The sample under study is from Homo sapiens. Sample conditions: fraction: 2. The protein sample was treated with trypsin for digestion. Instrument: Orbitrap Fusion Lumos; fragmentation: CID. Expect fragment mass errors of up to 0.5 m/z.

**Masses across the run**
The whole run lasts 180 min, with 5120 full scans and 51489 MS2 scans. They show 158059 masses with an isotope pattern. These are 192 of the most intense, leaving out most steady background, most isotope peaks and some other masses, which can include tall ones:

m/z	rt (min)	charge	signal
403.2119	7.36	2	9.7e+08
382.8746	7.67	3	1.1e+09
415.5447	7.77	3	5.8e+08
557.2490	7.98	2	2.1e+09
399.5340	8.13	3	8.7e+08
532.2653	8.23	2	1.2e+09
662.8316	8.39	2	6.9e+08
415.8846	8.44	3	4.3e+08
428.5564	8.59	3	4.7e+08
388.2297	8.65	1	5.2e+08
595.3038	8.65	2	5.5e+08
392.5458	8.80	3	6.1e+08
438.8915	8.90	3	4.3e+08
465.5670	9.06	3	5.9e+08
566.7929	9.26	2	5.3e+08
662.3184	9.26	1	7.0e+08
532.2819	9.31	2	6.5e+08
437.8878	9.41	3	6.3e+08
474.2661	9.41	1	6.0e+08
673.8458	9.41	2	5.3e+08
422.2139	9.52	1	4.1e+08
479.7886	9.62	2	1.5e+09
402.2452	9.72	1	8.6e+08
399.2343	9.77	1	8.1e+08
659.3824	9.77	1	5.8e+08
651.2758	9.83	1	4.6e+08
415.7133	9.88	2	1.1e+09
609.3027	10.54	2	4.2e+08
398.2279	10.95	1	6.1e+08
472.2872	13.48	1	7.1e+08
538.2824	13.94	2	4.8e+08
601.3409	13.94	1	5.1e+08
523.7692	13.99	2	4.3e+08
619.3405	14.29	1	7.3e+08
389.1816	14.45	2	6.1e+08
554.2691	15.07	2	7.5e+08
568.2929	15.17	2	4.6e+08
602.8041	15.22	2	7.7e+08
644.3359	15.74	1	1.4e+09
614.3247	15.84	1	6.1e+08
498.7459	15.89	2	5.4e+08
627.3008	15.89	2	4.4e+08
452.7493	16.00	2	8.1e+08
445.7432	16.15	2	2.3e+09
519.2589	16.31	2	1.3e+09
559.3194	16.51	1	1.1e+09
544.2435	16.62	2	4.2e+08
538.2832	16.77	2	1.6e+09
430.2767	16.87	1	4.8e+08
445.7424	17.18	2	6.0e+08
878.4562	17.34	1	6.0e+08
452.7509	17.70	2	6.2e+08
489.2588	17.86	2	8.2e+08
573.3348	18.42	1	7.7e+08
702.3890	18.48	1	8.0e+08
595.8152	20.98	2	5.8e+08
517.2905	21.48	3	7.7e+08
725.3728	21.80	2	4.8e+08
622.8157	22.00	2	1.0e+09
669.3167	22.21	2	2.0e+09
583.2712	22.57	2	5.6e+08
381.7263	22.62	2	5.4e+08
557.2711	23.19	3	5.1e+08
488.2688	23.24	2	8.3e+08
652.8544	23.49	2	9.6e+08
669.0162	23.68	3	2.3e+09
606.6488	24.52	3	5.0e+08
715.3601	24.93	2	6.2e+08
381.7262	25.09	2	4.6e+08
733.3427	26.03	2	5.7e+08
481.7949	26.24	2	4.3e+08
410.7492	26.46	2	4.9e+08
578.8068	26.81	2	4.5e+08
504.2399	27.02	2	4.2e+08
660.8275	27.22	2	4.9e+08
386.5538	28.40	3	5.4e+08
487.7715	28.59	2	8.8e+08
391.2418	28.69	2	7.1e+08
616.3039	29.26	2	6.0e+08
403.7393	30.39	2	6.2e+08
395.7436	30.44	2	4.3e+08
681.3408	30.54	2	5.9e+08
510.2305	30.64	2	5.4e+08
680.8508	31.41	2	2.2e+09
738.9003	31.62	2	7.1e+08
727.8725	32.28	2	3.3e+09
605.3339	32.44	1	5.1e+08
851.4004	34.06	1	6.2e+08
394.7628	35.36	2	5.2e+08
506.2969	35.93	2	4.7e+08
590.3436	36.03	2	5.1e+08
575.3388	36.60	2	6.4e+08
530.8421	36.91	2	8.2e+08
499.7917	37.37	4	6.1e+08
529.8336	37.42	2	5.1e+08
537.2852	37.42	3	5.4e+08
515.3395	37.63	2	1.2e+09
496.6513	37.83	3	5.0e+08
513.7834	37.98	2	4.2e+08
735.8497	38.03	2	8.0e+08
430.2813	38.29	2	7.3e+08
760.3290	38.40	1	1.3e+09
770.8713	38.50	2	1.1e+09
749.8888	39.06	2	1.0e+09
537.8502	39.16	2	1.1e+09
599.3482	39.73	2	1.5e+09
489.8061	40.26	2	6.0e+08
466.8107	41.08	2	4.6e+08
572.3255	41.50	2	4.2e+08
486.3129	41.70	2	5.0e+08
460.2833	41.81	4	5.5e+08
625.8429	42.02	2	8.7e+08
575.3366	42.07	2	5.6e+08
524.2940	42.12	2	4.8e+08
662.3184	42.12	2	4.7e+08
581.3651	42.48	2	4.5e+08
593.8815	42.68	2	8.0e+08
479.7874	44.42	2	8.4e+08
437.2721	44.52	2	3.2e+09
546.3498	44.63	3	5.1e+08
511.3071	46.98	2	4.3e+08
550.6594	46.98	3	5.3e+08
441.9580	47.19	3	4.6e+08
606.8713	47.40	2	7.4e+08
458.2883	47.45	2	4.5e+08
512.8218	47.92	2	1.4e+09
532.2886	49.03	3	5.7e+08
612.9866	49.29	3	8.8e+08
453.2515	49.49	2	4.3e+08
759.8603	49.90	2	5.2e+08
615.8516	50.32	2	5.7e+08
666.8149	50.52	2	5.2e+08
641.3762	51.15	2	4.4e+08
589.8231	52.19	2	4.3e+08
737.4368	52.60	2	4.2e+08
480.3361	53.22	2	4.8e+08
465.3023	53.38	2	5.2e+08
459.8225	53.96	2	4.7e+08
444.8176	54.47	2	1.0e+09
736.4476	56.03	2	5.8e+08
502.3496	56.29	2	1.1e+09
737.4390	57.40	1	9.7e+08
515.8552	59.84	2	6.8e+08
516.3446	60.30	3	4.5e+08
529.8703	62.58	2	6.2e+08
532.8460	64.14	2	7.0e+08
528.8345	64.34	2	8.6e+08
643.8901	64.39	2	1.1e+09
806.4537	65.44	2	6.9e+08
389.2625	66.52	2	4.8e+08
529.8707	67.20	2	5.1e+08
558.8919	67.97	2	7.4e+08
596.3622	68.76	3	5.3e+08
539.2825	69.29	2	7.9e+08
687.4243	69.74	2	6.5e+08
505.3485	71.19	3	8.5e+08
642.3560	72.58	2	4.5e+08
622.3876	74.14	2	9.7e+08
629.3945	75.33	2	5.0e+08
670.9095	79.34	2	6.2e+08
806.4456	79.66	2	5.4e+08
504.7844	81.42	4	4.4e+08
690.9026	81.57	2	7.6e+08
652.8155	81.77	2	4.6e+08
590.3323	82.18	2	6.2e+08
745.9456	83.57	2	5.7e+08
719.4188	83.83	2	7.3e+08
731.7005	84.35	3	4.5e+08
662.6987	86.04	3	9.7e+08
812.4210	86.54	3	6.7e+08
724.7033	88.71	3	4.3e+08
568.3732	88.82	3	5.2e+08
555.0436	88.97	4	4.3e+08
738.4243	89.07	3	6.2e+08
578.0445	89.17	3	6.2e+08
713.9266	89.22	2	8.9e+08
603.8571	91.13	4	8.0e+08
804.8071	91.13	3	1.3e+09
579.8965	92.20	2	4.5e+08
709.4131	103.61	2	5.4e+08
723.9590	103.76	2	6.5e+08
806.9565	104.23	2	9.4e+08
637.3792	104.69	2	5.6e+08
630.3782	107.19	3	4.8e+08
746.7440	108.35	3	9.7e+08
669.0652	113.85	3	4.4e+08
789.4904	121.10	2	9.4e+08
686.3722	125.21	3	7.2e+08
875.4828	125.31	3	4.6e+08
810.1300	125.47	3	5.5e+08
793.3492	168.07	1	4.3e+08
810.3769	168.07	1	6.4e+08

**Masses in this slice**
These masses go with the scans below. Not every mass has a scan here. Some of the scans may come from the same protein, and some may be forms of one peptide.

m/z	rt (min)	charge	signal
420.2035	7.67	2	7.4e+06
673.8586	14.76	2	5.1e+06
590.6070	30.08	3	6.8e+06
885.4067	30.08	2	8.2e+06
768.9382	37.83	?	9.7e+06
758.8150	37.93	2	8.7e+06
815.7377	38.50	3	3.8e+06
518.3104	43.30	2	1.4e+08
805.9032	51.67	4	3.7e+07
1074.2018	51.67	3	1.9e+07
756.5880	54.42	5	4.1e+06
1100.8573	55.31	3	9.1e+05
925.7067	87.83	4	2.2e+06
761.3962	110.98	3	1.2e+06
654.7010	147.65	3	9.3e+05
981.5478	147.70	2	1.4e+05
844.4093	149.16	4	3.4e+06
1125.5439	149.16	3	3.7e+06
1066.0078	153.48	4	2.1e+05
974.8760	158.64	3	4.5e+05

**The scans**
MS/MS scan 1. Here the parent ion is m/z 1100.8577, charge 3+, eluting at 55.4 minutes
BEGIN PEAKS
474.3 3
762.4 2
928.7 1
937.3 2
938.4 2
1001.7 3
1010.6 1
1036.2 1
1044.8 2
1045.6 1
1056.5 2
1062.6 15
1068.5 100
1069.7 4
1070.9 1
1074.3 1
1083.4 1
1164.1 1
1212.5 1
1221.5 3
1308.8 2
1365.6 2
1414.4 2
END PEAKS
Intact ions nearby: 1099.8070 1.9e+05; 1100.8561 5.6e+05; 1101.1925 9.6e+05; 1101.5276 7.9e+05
Marked peaks: 1068.5: precursor-H3PO4(3+), 1221.5: b19-H3PO4(2+), 1001.7: b14(2+), 474.3: b2
Best candidate: (tmt)-EDLPAENGETK(tmt)TEES(ph)PASDEAGEK(tmt)
Match confidence: weak
Not ruled out: (tmt)-EDLPAENGETK(tmt)TEESPAS(ph)DEAGEK(tmt) - very weak

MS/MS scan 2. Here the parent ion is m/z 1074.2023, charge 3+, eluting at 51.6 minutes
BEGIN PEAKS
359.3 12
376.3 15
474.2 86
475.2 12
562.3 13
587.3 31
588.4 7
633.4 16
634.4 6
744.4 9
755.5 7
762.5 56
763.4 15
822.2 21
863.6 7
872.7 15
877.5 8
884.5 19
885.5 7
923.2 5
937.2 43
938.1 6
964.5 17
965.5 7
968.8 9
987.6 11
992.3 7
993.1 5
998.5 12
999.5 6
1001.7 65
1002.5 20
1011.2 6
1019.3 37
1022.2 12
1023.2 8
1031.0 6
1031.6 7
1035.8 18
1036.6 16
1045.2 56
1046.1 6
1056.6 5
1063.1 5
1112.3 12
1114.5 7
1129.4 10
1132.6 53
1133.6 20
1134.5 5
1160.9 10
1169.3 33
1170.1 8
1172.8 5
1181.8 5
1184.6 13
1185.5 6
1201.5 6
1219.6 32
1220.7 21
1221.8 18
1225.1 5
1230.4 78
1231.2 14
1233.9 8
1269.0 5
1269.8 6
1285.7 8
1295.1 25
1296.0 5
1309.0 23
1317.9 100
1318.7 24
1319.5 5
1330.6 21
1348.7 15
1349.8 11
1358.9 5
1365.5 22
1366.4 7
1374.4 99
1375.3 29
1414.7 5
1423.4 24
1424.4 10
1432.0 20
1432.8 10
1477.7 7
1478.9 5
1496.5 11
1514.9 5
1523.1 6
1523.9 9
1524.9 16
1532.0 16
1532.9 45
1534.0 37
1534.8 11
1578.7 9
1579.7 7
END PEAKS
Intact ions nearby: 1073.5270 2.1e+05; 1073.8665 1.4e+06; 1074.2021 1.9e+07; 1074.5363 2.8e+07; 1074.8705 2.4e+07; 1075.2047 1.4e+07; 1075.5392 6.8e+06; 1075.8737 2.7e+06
Marked peaks: 1317.9: y21(2+), 1374.4: y22(2+), 474.2: b2, 1230.4: b19(2+), 1001.7: b14(2+), 1045.2: b15(2+), 762.5: y5, 1132.6: y9, 937.2: b13(2+), 1019.3: y15(2+), 1169.3: y18(2+), 1219.6: y10, 587.3: b3, 1295.1: b20(2+), 1423.4: b23(2+), 822.2: b11(2+), 1220.7: y10 iso1, 1330.6: y11-H2O or b21(2+), 1432.0: y23(2+), 1133.6: y9 iso1, 884.5: b6, 964.5: y7, 633.4: y4, 1348.7: y11, 872.7: b12(2+), 763.4: y5 iso1, 376.3: y1, 562.3: y3, 1184.6: b9, 1112.3: y17(2+), 998.5: b7, 359.3: b1, 475.2: b2 iso1, 1349.8: y11 iso1, 1129.4: b17(2+), 1578.7: y13, 968.8: y14(2+), 744.4: y5-H2O, 1233.9: y19(2+), 877.5: y6, 1579.7: y13 iso1, 1114.5: y9-H2O, 1477.7: y12, 965.5: y7 iso1, 885.5: b6 iso1, 755.5: b5, 588.4: b3 iso1, 634.4: y4 iso1, 999.5: b7 iso1, 1185.5: b9 iso1, 1201.5: y10-H2O, 1478.9: y12 iso1, 1358.9: b22(2+)
Best candidate: (tmt)-EDLPAENGETK(tmt)TEESPASDEAGEK(tmt)
Match confidence: very strong
Not ruled out: nothing close

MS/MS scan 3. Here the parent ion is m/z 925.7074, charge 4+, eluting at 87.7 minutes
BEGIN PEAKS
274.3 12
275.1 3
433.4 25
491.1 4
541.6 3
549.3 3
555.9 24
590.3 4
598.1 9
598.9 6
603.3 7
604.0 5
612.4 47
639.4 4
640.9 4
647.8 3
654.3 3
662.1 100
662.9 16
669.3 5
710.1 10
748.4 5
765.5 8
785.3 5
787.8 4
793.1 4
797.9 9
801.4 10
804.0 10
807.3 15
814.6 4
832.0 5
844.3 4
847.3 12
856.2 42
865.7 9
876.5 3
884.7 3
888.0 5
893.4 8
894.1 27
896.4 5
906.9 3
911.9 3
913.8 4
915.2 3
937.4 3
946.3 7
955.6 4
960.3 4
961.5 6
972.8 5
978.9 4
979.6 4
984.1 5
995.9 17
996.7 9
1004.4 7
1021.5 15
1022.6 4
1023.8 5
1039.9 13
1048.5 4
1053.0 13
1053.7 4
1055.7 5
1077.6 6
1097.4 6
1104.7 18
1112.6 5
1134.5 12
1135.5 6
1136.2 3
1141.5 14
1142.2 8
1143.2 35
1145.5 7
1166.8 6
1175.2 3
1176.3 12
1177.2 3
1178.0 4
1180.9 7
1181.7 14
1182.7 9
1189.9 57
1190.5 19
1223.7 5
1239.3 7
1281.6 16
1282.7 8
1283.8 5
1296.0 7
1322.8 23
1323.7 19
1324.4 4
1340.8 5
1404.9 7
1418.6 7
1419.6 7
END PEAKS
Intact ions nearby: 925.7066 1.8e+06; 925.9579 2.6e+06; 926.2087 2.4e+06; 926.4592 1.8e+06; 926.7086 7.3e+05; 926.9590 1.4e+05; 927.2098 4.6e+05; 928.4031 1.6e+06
Marked peaks: 662.1: b8(2+), 1189.9: y20(2+), 612.4: b7(2+), 856.2: b19(3+), 1143.2: b26(3+), 894.1: b20(3+), 433.4: b3(2+), 555.9: b6(2+), 1322.8: b8, 1323.7: b8 iso1, 1104.7: b25(3+), 995.9: b15(2+), 1281.6: y10, 1021.5: y8, 807.3: b18(3+), 1176.3: b27(3+), 1134.5: y9, 274.3: y2, 865.7: b3, 765.5: y6, 1282.7: y10 iso1, 893.4: y7, 1419.6: y11 iso1, 1418.6: y11, 1004.4: y8-NH3, 1077.6: b16(2+), 1135.5: y9 iso1, 1223.7: b7, 1112.6: y18(2+), 1022.6: y8 iso1, 955.6: y15(2+)
Best candidate: (tmt)-K(tmt)YDGSTIVPGEQGAEYQHFIQQC(cam)TDDVR
Match confidence: very strong
Not ruled out: nothing close

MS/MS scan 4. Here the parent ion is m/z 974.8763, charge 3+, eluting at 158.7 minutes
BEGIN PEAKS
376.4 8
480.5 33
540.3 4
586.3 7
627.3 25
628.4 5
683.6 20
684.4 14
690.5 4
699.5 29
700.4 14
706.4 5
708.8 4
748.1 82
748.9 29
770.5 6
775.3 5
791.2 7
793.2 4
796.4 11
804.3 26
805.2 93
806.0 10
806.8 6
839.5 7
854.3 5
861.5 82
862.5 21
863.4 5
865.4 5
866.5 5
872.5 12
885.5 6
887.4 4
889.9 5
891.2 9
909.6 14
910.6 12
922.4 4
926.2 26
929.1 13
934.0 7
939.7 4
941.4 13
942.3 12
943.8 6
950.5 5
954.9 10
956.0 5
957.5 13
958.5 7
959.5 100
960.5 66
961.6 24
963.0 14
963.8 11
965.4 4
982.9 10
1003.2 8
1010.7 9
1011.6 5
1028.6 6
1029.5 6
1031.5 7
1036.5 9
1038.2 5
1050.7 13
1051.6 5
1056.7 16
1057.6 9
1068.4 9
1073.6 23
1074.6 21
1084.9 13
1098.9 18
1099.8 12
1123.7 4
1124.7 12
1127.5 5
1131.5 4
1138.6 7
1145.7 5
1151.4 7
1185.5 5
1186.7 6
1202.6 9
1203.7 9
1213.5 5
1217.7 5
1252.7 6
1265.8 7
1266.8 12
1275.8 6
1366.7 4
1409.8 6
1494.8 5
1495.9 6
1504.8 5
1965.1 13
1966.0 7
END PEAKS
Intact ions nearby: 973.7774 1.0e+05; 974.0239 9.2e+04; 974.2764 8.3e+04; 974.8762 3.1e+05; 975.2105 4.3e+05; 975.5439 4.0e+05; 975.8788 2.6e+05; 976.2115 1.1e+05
Marked peaks: 959.5: y6, 861.5: b13(2+), 748.1: b11(2+), 960.5: y6 iso1, 480.5: y6(2+), 699.5: b4, 1073.6: y7, 862.5: y5, 683.6: b10(2+), 1056.7: y7-NH3, 700.4: b4 iso1, 909.6: b6, 957.5: y14(2+), 796.4: b5, 982.9: b15(2+), 1202.6: y8, 1010.7: b7, 1057.6: y7-NH3 iso1, 376.4: y1, 586.3: b3, 1252.7: b9, 770.5: y11-H2O(2+), 863.4: y5 iso1, 1494.8: b11, 1011.6: b7 iso1, 1123.7: b8
Best candidate: (tmt)-QEVLPLTLELEILENPPEEMK(tmt)
Match confidence: very strong
Not ruled out: nothing close

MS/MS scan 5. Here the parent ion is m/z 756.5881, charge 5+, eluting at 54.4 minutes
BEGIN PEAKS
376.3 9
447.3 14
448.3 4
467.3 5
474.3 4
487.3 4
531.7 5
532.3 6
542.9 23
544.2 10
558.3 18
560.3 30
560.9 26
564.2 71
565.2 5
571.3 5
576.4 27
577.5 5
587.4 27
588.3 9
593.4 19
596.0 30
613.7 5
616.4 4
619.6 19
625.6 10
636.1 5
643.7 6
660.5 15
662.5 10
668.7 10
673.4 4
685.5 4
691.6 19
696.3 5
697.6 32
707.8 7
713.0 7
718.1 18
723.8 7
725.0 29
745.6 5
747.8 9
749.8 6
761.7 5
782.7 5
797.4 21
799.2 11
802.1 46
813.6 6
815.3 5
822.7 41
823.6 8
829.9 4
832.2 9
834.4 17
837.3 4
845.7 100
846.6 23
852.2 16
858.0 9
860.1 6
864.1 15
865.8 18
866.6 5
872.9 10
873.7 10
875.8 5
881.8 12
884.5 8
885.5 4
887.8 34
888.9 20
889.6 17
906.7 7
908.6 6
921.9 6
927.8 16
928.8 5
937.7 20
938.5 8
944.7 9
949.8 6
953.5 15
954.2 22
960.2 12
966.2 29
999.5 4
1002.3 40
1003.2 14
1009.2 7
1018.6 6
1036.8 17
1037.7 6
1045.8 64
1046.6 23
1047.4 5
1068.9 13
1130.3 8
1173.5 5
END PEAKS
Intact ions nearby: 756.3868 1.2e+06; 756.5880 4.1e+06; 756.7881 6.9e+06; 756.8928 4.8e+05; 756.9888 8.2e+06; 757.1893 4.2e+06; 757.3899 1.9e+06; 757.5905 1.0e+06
Compared with scan 2, the neutral mass is about 558.32 Da heavier. The peaks in common include that scan's b2, b3, b6, b12(2+) and y1.
Marked peaks: 845.7: y12(2+), 1045.8: b15(2+), 822.7: b11(2+), 1002.3: b14(2+), 596.0: y7(2+), 966.2: y21(3+), 576.4: y3, 587.4: b3, 937.7: b13(2+), 865.8: y18(3+), 718.1: y9(2+), 660.5: y8(2+), 953.5: y14(2+), 447.3: y2, 1068.9: y16(2+) or b24(3+), 872.9: b12(2+), 588.3: b3 iso1, 376.3: y1, 884.5: b6, 577.5: y3 iso1, 999.5: b7, 448.3: y2 iso1, 885.5: b6 iso1, 474.3: b2
Best candidate: (tmt)-EDLPAEN(deam)GETK(tmt)TEESPASDEAGEK(tmt)EAK(tmt)
Match confidence: strong
Not ruled out: nothing close

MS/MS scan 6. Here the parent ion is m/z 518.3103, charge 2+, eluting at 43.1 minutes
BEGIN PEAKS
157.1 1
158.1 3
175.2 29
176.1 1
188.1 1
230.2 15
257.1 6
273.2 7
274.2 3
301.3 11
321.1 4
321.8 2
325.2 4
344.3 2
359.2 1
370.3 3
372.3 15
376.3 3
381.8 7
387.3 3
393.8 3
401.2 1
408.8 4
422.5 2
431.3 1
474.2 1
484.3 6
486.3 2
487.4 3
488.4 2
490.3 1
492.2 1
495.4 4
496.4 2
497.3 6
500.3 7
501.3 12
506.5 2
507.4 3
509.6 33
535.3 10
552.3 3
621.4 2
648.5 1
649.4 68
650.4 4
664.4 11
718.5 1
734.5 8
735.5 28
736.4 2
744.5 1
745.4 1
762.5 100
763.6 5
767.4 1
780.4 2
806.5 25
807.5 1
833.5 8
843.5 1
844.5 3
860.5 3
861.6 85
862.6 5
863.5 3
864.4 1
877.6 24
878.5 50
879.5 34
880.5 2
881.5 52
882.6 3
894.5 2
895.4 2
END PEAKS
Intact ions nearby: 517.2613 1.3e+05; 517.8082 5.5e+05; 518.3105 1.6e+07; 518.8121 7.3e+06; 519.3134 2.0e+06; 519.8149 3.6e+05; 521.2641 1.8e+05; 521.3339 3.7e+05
Marked peaks: 762.5: b5, 861.6: b6, 649.4: b4, 509.6: precursor-H2O(2+), 175.2: y1, 735.5: y6, 372.3: b2, 501.3: y4, 664.4: y5, 301.3: b1, 535.3: b3, 734.5: a5, 833.5: a6, 273.2: a1, 257.1: y2-NH3, 484.3: y4-NH3, 862.6: b6 iso1, 763.6: b5 iso1, 650.4: b4 iso1, 158.1: y1-NH3, 370.3: y3-NH3, 844.5: b6-NH3, 274.2: y2, 387.3: y3, 507.4: a3, 344.3: a2, 736.4: y6 iso1
Best candidate: (tmt)-AAYNLVR
Match confidence: very strong
Not ruled out: nothing close

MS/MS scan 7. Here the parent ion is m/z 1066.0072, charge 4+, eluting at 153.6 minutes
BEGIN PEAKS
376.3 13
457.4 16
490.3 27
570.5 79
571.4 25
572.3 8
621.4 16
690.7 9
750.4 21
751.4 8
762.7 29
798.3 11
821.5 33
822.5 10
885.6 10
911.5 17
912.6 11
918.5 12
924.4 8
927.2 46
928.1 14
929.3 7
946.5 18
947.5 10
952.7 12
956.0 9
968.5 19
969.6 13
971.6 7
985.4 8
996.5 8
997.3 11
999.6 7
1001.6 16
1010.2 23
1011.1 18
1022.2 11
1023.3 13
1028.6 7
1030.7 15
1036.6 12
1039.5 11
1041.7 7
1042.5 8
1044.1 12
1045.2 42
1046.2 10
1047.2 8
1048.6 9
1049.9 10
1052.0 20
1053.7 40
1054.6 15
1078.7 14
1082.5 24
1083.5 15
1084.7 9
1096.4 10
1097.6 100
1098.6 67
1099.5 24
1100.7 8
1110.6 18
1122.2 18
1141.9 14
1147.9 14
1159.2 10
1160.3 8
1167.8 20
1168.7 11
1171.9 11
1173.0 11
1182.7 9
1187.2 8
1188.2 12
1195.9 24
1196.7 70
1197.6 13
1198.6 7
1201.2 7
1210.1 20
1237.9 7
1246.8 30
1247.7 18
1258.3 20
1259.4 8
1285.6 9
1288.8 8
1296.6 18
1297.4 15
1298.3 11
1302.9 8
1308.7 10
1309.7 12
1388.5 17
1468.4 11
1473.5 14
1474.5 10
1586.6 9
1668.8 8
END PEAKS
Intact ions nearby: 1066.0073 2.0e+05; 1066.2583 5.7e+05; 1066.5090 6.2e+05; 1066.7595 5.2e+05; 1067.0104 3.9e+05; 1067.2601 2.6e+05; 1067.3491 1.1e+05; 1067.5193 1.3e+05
Marked peaks: 1097.6: b8, 570.5: b3, 1098.6: b8 iso1, 1053.7: y16(2+), 821.5: y5, 1246.8: y20(2+), 490.3: y2, 571.4: b3 iso1, 1082.5: y7, 1010.2: y15(2+), 750.4: y4, 1167.8: y18(2+), 968.5: y6 or b7, 1122.2: b19(2+), 1296.6: b22(2+), 911.5: b6, 457.4: b2, 621.4: y3, 1083.5: y7 iso1, 1078.7: b18(2+), 376.3: y1, 952.7: y14(2+), 1022.2: b17(2+), 912.6: b6 iso1, 1308.7: y9, 822.5: y5 iso1, 751.4: y4 iso1, 1668.8: b13
Best candidate: (tmt)-NILPDEGEPTDEETTGDISDSM(ox)DFVLLNFAEMNK(tmt)
Match confidence: very strong
Not ruled out: nothing close

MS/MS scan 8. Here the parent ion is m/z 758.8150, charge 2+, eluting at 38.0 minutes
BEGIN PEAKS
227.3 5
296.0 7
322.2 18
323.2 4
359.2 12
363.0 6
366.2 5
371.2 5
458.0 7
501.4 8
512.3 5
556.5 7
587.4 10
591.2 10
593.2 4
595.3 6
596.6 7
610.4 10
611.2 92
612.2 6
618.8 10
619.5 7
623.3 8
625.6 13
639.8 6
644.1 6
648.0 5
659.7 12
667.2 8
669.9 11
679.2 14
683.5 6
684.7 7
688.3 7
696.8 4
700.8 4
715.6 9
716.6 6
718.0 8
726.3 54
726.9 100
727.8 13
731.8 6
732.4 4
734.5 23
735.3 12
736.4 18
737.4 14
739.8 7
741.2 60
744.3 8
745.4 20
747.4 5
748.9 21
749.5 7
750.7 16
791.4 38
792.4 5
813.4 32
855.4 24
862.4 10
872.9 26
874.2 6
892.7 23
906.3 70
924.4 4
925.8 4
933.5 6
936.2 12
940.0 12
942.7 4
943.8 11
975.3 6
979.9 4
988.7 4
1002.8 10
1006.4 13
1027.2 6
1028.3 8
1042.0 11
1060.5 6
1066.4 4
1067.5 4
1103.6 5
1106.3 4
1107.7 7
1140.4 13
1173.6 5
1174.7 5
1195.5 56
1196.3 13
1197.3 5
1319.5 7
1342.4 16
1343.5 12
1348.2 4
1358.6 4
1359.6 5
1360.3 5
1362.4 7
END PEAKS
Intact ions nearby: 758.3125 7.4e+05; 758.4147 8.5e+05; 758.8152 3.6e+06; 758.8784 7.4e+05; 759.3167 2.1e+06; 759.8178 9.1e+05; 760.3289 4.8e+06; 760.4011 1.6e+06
Marked peaks: 611.2: y4, 906.3: b6, 1195.5: b8, 726.3: y5, 791.4: b5, 322.2: y2, 1342.4: b9, 1140.4: y9-H2O, 1196.3: b8 iso1, 359.2: b1, 1343.5: b9 iso1, 591.2: a3, 619.5: b3, 612.2: y4 iso1, 792.4: b5 iso1, 593.2: y4-H2O, 1066.4: b7
Best candidate: (tmt)-EMEGDDC(cam)EFR
Match confidence: very strong
Not ruled out: nothing close

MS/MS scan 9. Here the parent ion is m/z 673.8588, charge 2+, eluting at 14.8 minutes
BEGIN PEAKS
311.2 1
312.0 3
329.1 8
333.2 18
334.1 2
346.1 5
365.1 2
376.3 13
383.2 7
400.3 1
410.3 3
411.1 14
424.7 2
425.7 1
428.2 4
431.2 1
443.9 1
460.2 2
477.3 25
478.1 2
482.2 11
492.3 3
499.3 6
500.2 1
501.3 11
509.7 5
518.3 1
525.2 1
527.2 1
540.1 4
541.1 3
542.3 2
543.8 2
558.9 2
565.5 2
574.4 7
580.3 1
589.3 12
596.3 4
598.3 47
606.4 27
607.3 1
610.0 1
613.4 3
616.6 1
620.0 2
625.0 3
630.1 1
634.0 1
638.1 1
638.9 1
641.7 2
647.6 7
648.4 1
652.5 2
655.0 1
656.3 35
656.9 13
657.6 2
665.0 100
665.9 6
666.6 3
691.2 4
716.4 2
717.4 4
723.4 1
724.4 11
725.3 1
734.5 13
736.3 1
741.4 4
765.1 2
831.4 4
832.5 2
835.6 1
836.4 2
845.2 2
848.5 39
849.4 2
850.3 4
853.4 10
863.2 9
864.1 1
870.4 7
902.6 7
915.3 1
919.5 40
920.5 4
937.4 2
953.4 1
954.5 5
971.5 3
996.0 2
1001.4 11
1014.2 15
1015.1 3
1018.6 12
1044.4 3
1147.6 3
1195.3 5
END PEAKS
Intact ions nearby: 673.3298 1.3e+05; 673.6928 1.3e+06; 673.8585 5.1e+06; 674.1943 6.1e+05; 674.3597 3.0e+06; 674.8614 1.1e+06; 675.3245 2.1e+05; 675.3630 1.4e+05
Marked peaks: 665.0: precursor-H2O(2+), 919.5: y6, 848.5: y5, 606.4: y3, 477.3: y2, 411.1: b4-NH3, 734.5: y4, 376.3: y1, 589.3: y3-NH3, 1018.6: y7, 724.4: b7-NH3, 482.2: b5-NH3, 853.4: b8-NH3, 329.1: b3, 574.4: y8(2+), 902.6: y6-NH3, 870.4: b8, 499.3: b5, 954.5: b9-NH3, 596.3: b6-NH3, 831.4: y5-NH3, 428.2: b4, 741.4: b7, 920.5: y6 iso1, 717.4: y4-NH3, 971.5: b9, 312.0: b3-NH3, 410.3: b4-H2O, 1147.6: y8, 613.4: b6, 716.4: y4-H2O, 849.4: y5 iso1, 832.5: y5-NH3 iso1, 500.2: b5 iso1, 607.3: y3 iso1, 725.3: b7-NH3 iso1
Best candidate: QAEVANQETK(tmt)
Match confidence: very strong
Not ruled out: nothing close

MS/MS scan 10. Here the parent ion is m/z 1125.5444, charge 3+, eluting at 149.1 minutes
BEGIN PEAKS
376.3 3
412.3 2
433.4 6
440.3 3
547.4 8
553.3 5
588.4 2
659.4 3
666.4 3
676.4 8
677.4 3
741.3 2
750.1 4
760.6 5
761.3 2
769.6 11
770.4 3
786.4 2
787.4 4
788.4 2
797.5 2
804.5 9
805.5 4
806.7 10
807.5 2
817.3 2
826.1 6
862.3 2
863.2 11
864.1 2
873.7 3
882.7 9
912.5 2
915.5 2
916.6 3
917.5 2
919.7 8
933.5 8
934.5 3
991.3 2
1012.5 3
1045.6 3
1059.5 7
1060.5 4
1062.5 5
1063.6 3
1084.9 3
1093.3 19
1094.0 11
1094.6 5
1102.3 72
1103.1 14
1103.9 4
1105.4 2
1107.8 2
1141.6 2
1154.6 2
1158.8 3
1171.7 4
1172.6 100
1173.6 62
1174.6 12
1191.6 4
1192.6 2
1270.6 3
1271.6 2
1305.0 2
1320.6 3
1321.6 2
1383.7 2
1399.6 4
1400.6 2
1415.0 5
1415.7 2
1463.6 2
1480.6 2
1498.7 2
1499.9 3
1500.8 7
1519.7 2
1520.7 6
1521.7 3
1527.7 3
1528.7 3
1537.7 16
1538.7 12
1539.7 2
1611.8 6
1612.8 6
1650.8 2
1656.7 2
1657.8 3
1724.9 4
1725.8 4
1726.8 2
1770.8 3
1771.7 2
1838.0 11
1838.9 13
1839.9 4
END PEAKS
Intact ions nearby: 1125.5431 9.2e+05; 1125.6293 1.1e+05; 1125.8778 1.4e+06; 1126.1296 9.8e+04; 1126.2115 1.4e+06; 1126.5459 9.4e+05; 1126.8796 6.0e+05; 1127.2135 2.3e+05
Marked peaks: 1172.6: b8, 1102.3: y17(2+), 1173.6: b8 iso1, 1537.7: y11, 1838.9: b14 iso1, 1538.7: y11 iso1, 1838.0: b14, 769.6: y11(2+), 863.2: b13(2+), 806.7: b12(2+), 804.5: y5, 882.7: y13(2+), 547.4: y3, 933.5: y6, 676.4: y4, 1059.5: b7, 1520.7: y11-NH3, 826.1: y12(2+), 433.4: y2, 1612.8: b12 iso1, 1611.8: b12, 1062.5: y7, 805.5: y5 iso1, 1060.5: b7 iso1, 1725.8: b13 iso1, 1191.6: y8, 787.4: y5-NH3, 1724.9: b13, 1158.8: y18(2+), 934.5: y6 iso1, 1521.7: y11-NH3 iso1, 1063.6: y7 iso1, 1320.6: y9, 916.6: y6-NH3, 677.4: y4 iso1, 1045.6: y7-NH3, 376.3: y1, 659.4: y4-NH3, 1519.7: y11-H2O, 912.5: b6, 1650.8: y12, 1498.7: b11, 1192.6: y8 iso1, 917.5: y6-NH3 iso1, 1321.6: y9 iso1, 788.4: y5-NH3 iso1
Best candidate: (tmt)-TFFGDDFIPNDILIGC(cam)EEEEQENGK(tmt)
Match confidence: very strong
Not ruled out: nothing close

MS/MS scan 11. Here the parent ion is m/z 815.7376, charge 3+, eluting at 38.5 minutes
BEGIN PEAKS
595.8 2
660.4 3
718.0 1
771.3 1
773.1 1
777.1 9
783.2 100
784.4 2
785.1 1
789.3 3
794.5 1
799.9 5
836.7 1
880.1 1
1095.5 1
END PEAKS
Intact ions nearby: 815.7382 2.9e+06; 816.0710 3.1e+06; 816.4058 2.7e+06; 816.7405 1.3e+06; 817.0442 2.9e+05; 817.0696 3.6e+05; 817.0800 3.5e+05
Marked peaks: 783.2: precursor-H3PO4(3+), 660.4: y8(2+)
Best candidate: (tmt)-TEES(ph)PASDEAGEK(tmt)EAK(tmt)
Match confidence: weak
Not ruled out: (tmt)-TEESPAS(ph)DEAGEK(tmt)EAK(tmt) - very weak

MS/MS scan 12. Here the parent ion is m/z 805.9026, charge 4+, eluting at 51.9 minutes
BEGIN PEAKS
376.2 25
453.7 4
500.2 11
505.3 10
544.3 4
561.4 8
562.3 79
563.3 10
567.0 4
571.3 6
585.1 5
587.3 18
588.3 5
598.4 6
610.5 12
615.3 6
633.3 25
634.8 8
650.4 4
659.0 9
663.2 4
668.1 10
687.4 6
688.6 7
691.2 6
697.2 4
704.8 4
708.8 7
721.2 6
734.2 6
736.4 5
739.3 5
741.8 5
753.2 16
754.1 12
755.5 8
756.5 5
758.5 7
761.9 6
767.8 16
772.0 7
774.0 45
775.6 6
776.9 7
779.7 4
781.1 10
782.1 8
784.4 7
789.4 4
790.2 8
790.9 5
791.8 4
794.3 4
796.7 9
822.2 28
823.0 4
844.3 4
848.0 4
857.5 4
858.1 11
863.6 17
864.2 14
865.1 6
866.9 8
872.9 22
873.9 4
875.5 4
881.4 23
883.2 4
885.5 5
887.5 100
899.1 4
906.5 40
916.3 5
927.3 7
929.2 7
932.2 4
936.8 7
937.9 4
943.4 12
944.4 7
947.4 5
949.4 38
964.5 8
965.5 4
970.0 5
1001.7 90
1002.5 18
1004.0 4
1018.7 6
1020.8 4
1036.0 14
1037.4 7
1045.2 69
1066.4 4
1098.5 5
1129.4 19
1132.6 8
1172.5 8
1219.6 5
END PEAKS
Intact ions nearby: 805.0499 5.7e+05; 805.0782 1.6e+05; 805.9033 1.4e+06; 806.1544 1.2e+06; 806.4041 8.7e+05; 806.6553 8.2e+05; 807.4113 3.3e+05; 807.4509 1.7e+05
Same neutral mass as scan 2, at another charge and at about the same time. Recurring here: scan 2's b15(2+), b17(2+), y1, y3, y4, y7, y9 and y10.
Marked peaks: 1001.7: b14(2+), 562.3: y3, 1045.2: b15(2+), 822.2: b11(2+), 633.3: y4, 376.2: y1, 872.9: b12(2+) or y21-H2O(3+), 1129.4: b17(2+), 587.3: b3, 863.6: b12-H2O(2+), 1036.0: b15-H2O(2+), 610.5: y10(2+), 563.3: y3 iso1, 505.3: y2, 1172.5: b18(2+), 755.5: b5, 964.5: y7, 1132.6: y9, 1219.6: y10, 756.5: b5 iso1, 588.3: b3 iso1, 544.3: y3-H2O, 965.5: y7 iso1
Best candidate: (tmt)-EDLPAENGETK(tmt)TEESPASDEAGEK(tmt)
Match confidence: very strong
Not ruled out: nothing close

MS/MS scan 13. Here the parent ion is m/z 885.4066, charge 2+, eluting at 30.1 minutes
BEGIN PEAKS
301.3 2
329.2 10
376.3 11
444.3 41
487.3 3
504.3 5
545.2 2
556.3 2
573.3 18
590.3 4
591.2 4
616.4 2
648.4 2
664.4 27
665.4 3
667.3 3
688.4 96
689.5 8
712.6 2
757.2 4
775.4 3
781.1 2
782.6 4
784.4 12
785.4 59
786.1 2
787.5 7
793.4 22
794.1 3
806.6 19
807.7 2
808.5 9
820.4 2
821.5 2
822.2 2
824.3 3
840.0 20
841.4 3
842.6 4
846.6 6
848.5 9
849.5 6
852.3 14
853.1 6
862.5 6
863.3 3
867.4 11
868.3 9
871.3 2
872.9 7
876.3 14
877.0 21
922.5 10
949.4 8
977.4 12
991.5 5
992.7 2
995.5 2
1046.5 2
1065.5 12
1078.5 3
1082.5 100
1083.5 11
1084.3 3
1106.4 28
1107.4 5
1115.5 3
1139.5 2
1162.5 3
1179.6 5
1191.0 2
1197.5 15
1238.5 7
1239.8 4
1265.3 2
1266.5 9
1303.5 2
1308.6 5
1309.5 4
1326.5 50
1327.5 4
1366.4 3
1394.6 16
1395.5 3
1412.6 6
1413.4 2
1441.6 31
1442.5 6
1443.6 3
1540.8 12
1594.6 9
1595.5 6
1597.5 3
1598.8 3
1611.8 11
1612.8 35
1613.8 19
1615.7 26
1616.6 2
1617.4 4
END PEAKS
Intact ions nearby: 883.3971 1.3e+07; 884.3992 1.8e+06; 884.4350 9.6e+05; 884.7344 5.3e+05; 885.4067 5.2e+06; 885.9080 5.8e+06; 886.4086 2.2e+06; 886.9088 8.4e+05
Marked peaks: 1082.5: y6, 688.4: b4, 1326.5: y8, 444.3: b2, 1441.6: y9, 1106.4: b7, 664.4: y3, 793.4: y4, 573.3: b3, 1394.6: b9, 1197.5: y7, 876.3: precursor-H2O(2+), 1065.5: y6-NH3, 977.4: b6, 376.3: y1, 1083.5: y6 iso1, 922.5: y5, 329.2: b1, 848.5: b5, 1266.5: b8, 689.5: b4 iso1, 949.4: a6, 1238.5: a8, 1442.5: y9 iso1, 849.5: b5 iso1, 1308.6: y8-H2O, 504.3: y2, 1179.6: y7-H2O, 1107.4: b7 iso1, 1327.5: y8 iso1, 1078.5: a7, 665.4: y3 iso1, 487.3: y2-NH3, 1395.5: b9 iso1, 775.4: y4-H2O, 301.3: a1, 820.4: a5
Best candidate: (tmt)-VDEDC(cam)EEC(cam)QK(tmt)
Match confidence: very strong
Not ruled out: nothing close

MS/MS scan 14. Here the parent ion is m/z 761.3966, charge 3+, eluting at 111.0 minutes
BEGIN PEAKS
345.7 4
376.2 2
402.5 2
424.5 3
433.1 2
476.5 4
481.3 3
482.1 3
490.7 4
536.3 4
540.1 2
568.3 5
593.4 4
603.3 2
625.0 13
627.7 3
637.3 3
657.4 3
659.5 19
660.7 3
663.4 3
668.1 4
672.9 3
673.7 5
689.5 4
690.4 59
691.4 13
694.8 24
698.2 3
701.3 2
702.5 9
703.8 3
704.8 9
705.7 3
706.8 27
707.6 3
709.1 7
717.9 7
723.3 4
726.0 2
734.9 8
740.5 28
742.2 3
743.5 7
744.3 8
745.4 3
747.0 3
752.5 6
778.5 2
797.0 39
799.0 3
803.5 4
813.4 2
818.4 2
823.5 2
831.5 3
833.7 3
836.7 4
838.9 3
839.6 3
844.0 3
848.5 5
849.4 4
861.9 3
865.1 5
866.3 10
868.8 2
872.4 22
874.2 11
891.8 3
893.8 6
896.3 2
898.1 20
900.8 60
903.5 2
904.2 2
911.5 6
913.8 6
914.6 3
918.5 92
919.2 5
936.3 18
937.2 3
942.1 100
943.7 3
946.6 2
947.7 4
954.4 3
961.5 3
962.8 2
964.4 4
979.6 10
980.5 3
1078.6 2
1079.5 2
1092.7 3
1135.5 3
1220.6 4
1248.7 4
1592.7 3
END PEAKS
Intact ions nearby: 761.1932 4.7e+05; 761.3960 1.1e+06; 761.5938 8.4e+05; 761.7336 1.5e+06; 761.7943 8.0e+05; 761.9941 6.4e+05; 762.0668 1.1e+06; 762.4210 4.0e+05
Marked peaks: 690.4: y4 or b4, 797.0: y12(2+) or b12(2+), 740.5: b11(2+), 659.5: y10(2+), 625.0: b9(2+), 874.2: b14(2+), 704.8: b10(2+), 803.5: y5, 1248.7: b9, 536.3: y2, 593.4: y3, 1135.5: b8, 376.2: y1, 1078.6: b7, 603.3: b3, 818.4: b5
Best candidate: (tmt)-VNC(cam)SQFLGLC(cam)ALPGC(cam)K(tmt)
Match confidence: very strong
Not ruled out: nothing close

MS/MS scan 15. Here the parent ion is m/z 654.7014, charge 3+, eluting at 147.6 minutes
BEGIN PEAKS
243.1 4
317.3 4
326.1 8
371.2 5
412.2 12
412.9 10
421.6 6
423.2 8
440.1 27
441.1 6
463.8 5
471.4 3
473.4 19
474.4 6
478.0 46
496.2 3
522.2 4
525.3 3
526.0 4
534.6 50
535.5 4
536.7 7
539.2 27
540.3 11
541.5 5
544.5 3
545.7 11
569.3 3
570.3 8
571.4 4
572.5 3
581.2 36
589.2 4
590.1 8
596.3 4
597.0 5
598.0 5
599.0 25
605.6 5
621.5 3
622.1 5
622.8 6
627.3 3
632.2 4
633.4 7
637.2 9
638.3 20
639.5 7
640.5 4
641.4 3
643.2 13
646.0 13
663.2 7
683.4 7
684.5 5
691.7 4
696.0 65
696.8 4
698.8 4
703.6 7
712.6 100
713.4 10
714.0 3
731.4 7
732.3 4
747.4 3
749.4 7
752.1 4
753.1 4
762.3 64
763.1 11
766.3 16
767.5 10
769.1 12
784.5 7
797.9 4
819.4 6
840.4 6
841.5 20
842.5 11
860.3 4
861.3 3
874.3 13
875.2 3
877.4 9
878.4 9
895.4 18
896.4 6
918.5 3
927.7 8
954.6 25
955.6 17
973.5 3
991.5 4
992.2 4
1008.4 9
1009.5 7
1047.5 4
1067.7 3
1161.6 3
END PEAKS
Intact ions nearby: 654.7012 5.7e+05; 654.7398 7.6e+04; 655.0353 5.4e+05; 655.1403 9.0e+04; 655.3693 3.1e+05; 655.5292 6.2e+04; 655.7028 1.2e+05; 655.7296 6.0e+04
Marked peaks: 712.6: b11(2+), 762.3: b12(2+), 534.6: b8(2+), 478.0: b7(2+), 440.1: y3, 539.2: y4, 599.0: b9(2+), 954.6: b7, 841.5: b6, 638.3: y5, 895.4: y7, 955.6: b7 iso1, 766.3: y6, 842.5: b6 iso1, 540.3: y4 iso1, 877.4: y7-H2O, 1008.4: y8, 570.3: b3, 590.1: y10(2+) or b9-H2O(2+), 326.1: y2, 784.5: b5, 749.4: y6-NH3, 683.4: b4, 1009.5: y8 iso1, 441.1: y3 iso1, 896.4: y7 iso1, 522.2: y4-NH3, 571.4: b3 iso1, 471.4: b2, 1067.7: b8
Best candidate: (tmt)-QIVLTGILEQVVNC(triox)R
Match confidence: strong
Not ruled out: nothing close

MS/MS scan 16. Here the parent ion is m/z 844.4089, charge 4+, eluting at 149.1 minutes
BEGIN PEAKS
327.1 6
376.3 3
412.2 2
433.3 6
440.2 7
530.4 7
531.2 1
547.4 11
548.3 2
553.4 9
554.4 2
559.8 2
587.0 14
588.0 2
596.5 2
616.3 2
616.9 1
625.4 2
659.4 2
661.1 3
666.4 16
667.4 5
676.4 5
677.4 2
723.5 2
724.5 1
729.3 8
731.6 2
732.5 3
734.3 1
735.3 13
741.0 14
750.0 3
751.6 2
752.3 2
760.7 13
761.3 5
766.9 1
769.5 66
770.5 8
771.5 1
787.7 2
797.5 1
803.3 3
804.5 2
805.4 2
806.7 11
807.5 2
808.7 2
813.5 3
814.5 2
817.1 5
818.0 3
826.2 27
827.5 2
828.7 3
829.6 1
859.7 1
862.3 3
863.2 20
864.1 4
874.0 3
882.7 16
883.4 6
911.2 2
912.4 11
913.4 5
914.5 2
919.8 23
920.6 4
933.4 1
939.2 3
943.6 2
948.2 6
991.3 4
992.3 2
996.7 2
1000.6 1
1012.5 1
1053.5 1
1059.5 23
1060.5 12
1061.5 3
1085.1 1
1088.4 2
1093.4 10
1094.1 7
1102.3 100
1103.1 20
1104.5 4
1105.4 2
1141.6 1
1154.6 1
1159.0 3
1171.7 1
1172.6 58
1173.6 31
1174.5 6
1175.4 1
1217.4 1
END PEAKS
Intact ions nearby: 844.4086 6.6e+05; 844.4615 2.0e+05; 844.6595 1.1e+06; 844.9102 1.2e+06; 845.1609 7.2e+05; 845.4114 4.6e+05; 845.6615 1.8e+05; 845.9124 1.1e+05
Same neutral mass as scan 10, at another charge and at about the same time. The peaks in common include scan 10's y1, y2, y3, y4, y11(2+), y12(2+), y13(2+) and y17(2+).
Marked peaks: 1102.3: y17(2+), 769.5: y11(2+), 1172.6: b8, 1173.6: b8 iso1, 826.2: y12(2+), 919.8: b14(2+), 1059.5: b7, 863.2: b13(2+), 882.7: y13(2+), 587.0: b8(2+), 741.0: y10(2+), 1060.5: b7 iso1, 806.7: b12(2+), 912.4: b6, 547.4: y3, 433.3: y2, 948.2: b15(2+), 913.4: b6 iso1, 676.4: y4, 376.3: y1, 659.4: y4-NH3, 677.4: y4 iso1, 548.3: y3 iso1
Best candidate: (tmt)-TFFGDDFIPNDILIGC(cam)EEEEQENGK(tmt)
Match confidence: very strong
Not ruled out: nothing close

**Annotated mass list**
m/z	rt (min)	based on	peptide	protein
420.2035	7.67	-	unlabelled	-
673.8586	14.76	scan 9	QAEVANQETK(tmt)	HMGN1
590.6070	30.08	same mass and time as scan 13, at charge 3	(tmt)-VDEDC(cam)EEC(cam)QK(tmt)	URGCP
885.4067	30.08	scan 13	(tmt)-VDEDC(cam)EEC(cam)QK(tmt)	URGCP
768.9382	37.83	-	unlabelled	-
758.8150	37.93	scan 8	(tmt)-EMEGDDC(cam)EFR	URGCP
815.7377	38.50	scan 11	(tmt)-TEES(ph)PASDEAGEK(tmt)EAK(tmt) (site uncertain)	HMGN1
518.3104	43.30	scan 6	(tmt)-AAYNLVR	COTL1
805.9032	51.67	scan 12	(tmt)-EDLPAENGETK(tmt)TEESPASDEAGEK(tmt)	HMGN1
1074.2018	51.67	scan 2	(tmt)-EDLPAENGETK(tmt)TEESPASDEAGEK(tmt)	HMGN1
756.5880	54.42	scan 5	(tmt)-EDLPAEN(deam)GETK(tmt)TEESPASDEAGEK(tmt)EAK(tmt)	HMGN1
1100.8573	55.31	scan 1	(tmt)-EDLPAENGETK(tmt)TEES(ph)PASDEAGEK(tmt) (only a guess)	HMGN1, if the peptide is right
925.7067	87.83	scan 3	(tmt)-K(tmt)YDGSTIVPGEQGAEYQHFIQQC(cam)TDDVR	COTL1
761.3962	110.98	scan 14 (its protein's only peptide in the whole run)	(tmt)-VNC(cam)SQFLGLC(cam)ALPGC(cam)K(tmt)	CDKN3 (rests on one peptide)
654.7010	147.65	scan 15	(tmt)-QIVLTGILEQVVNC(triox)R	VPS35
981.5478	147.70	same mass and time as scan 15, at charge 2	(tmt)-QIVLTGILEQVVNC(triox)R	VPS35
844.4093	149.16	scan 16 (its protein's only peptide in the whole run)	(tmt)-TFFGDDFIPNDILIGC(cam)EEEEQENGK(tmt)	MSH6 (rests on one peptide)
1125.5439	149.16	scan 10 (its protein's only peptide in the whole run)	(tmt)-TFFGDDFIPNDILIGC(cam)EEEEQENGK(tmt)	MSH6 (rests on one peptide)
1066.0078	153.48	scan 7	(tmt)-NILPDEGEPTDEETTGDISDSM(ox)DFVLLNFAEMNK(tmt)	VPS35
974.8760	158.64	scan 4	(tmt)-QEVLPLTLELEILENPPEEMK(tmt)	EIF4G3

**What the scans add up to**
- Scans 2, 5, 9, 11 and 12: 4 peptides of Non-histone chromosomal protein HMG-14 (HMGN1, P05114). These scans cover residues 62-98 of its 100 residues. Scan 1 may belong here too.
- Scans 3 and 6: 2 peptides of Coactosin-like protein (COTL1, Q14019). These scans cover residues 12-18 and 30-57 of its 142 residues.
- Scans 7 and 15: 2 peptides of Vacuolar protein sorting-associated protein 35 (VPS35, Q96QK1). These scans cover residues 159-192 and 240-254 of its 796 residues.
- Scans 8 and 13: 2 peptides of Up-regulator of cell proliferation (URGCP, Q8TCY9). These scans cover residues 43-52 and 462-471 of its 931 residues.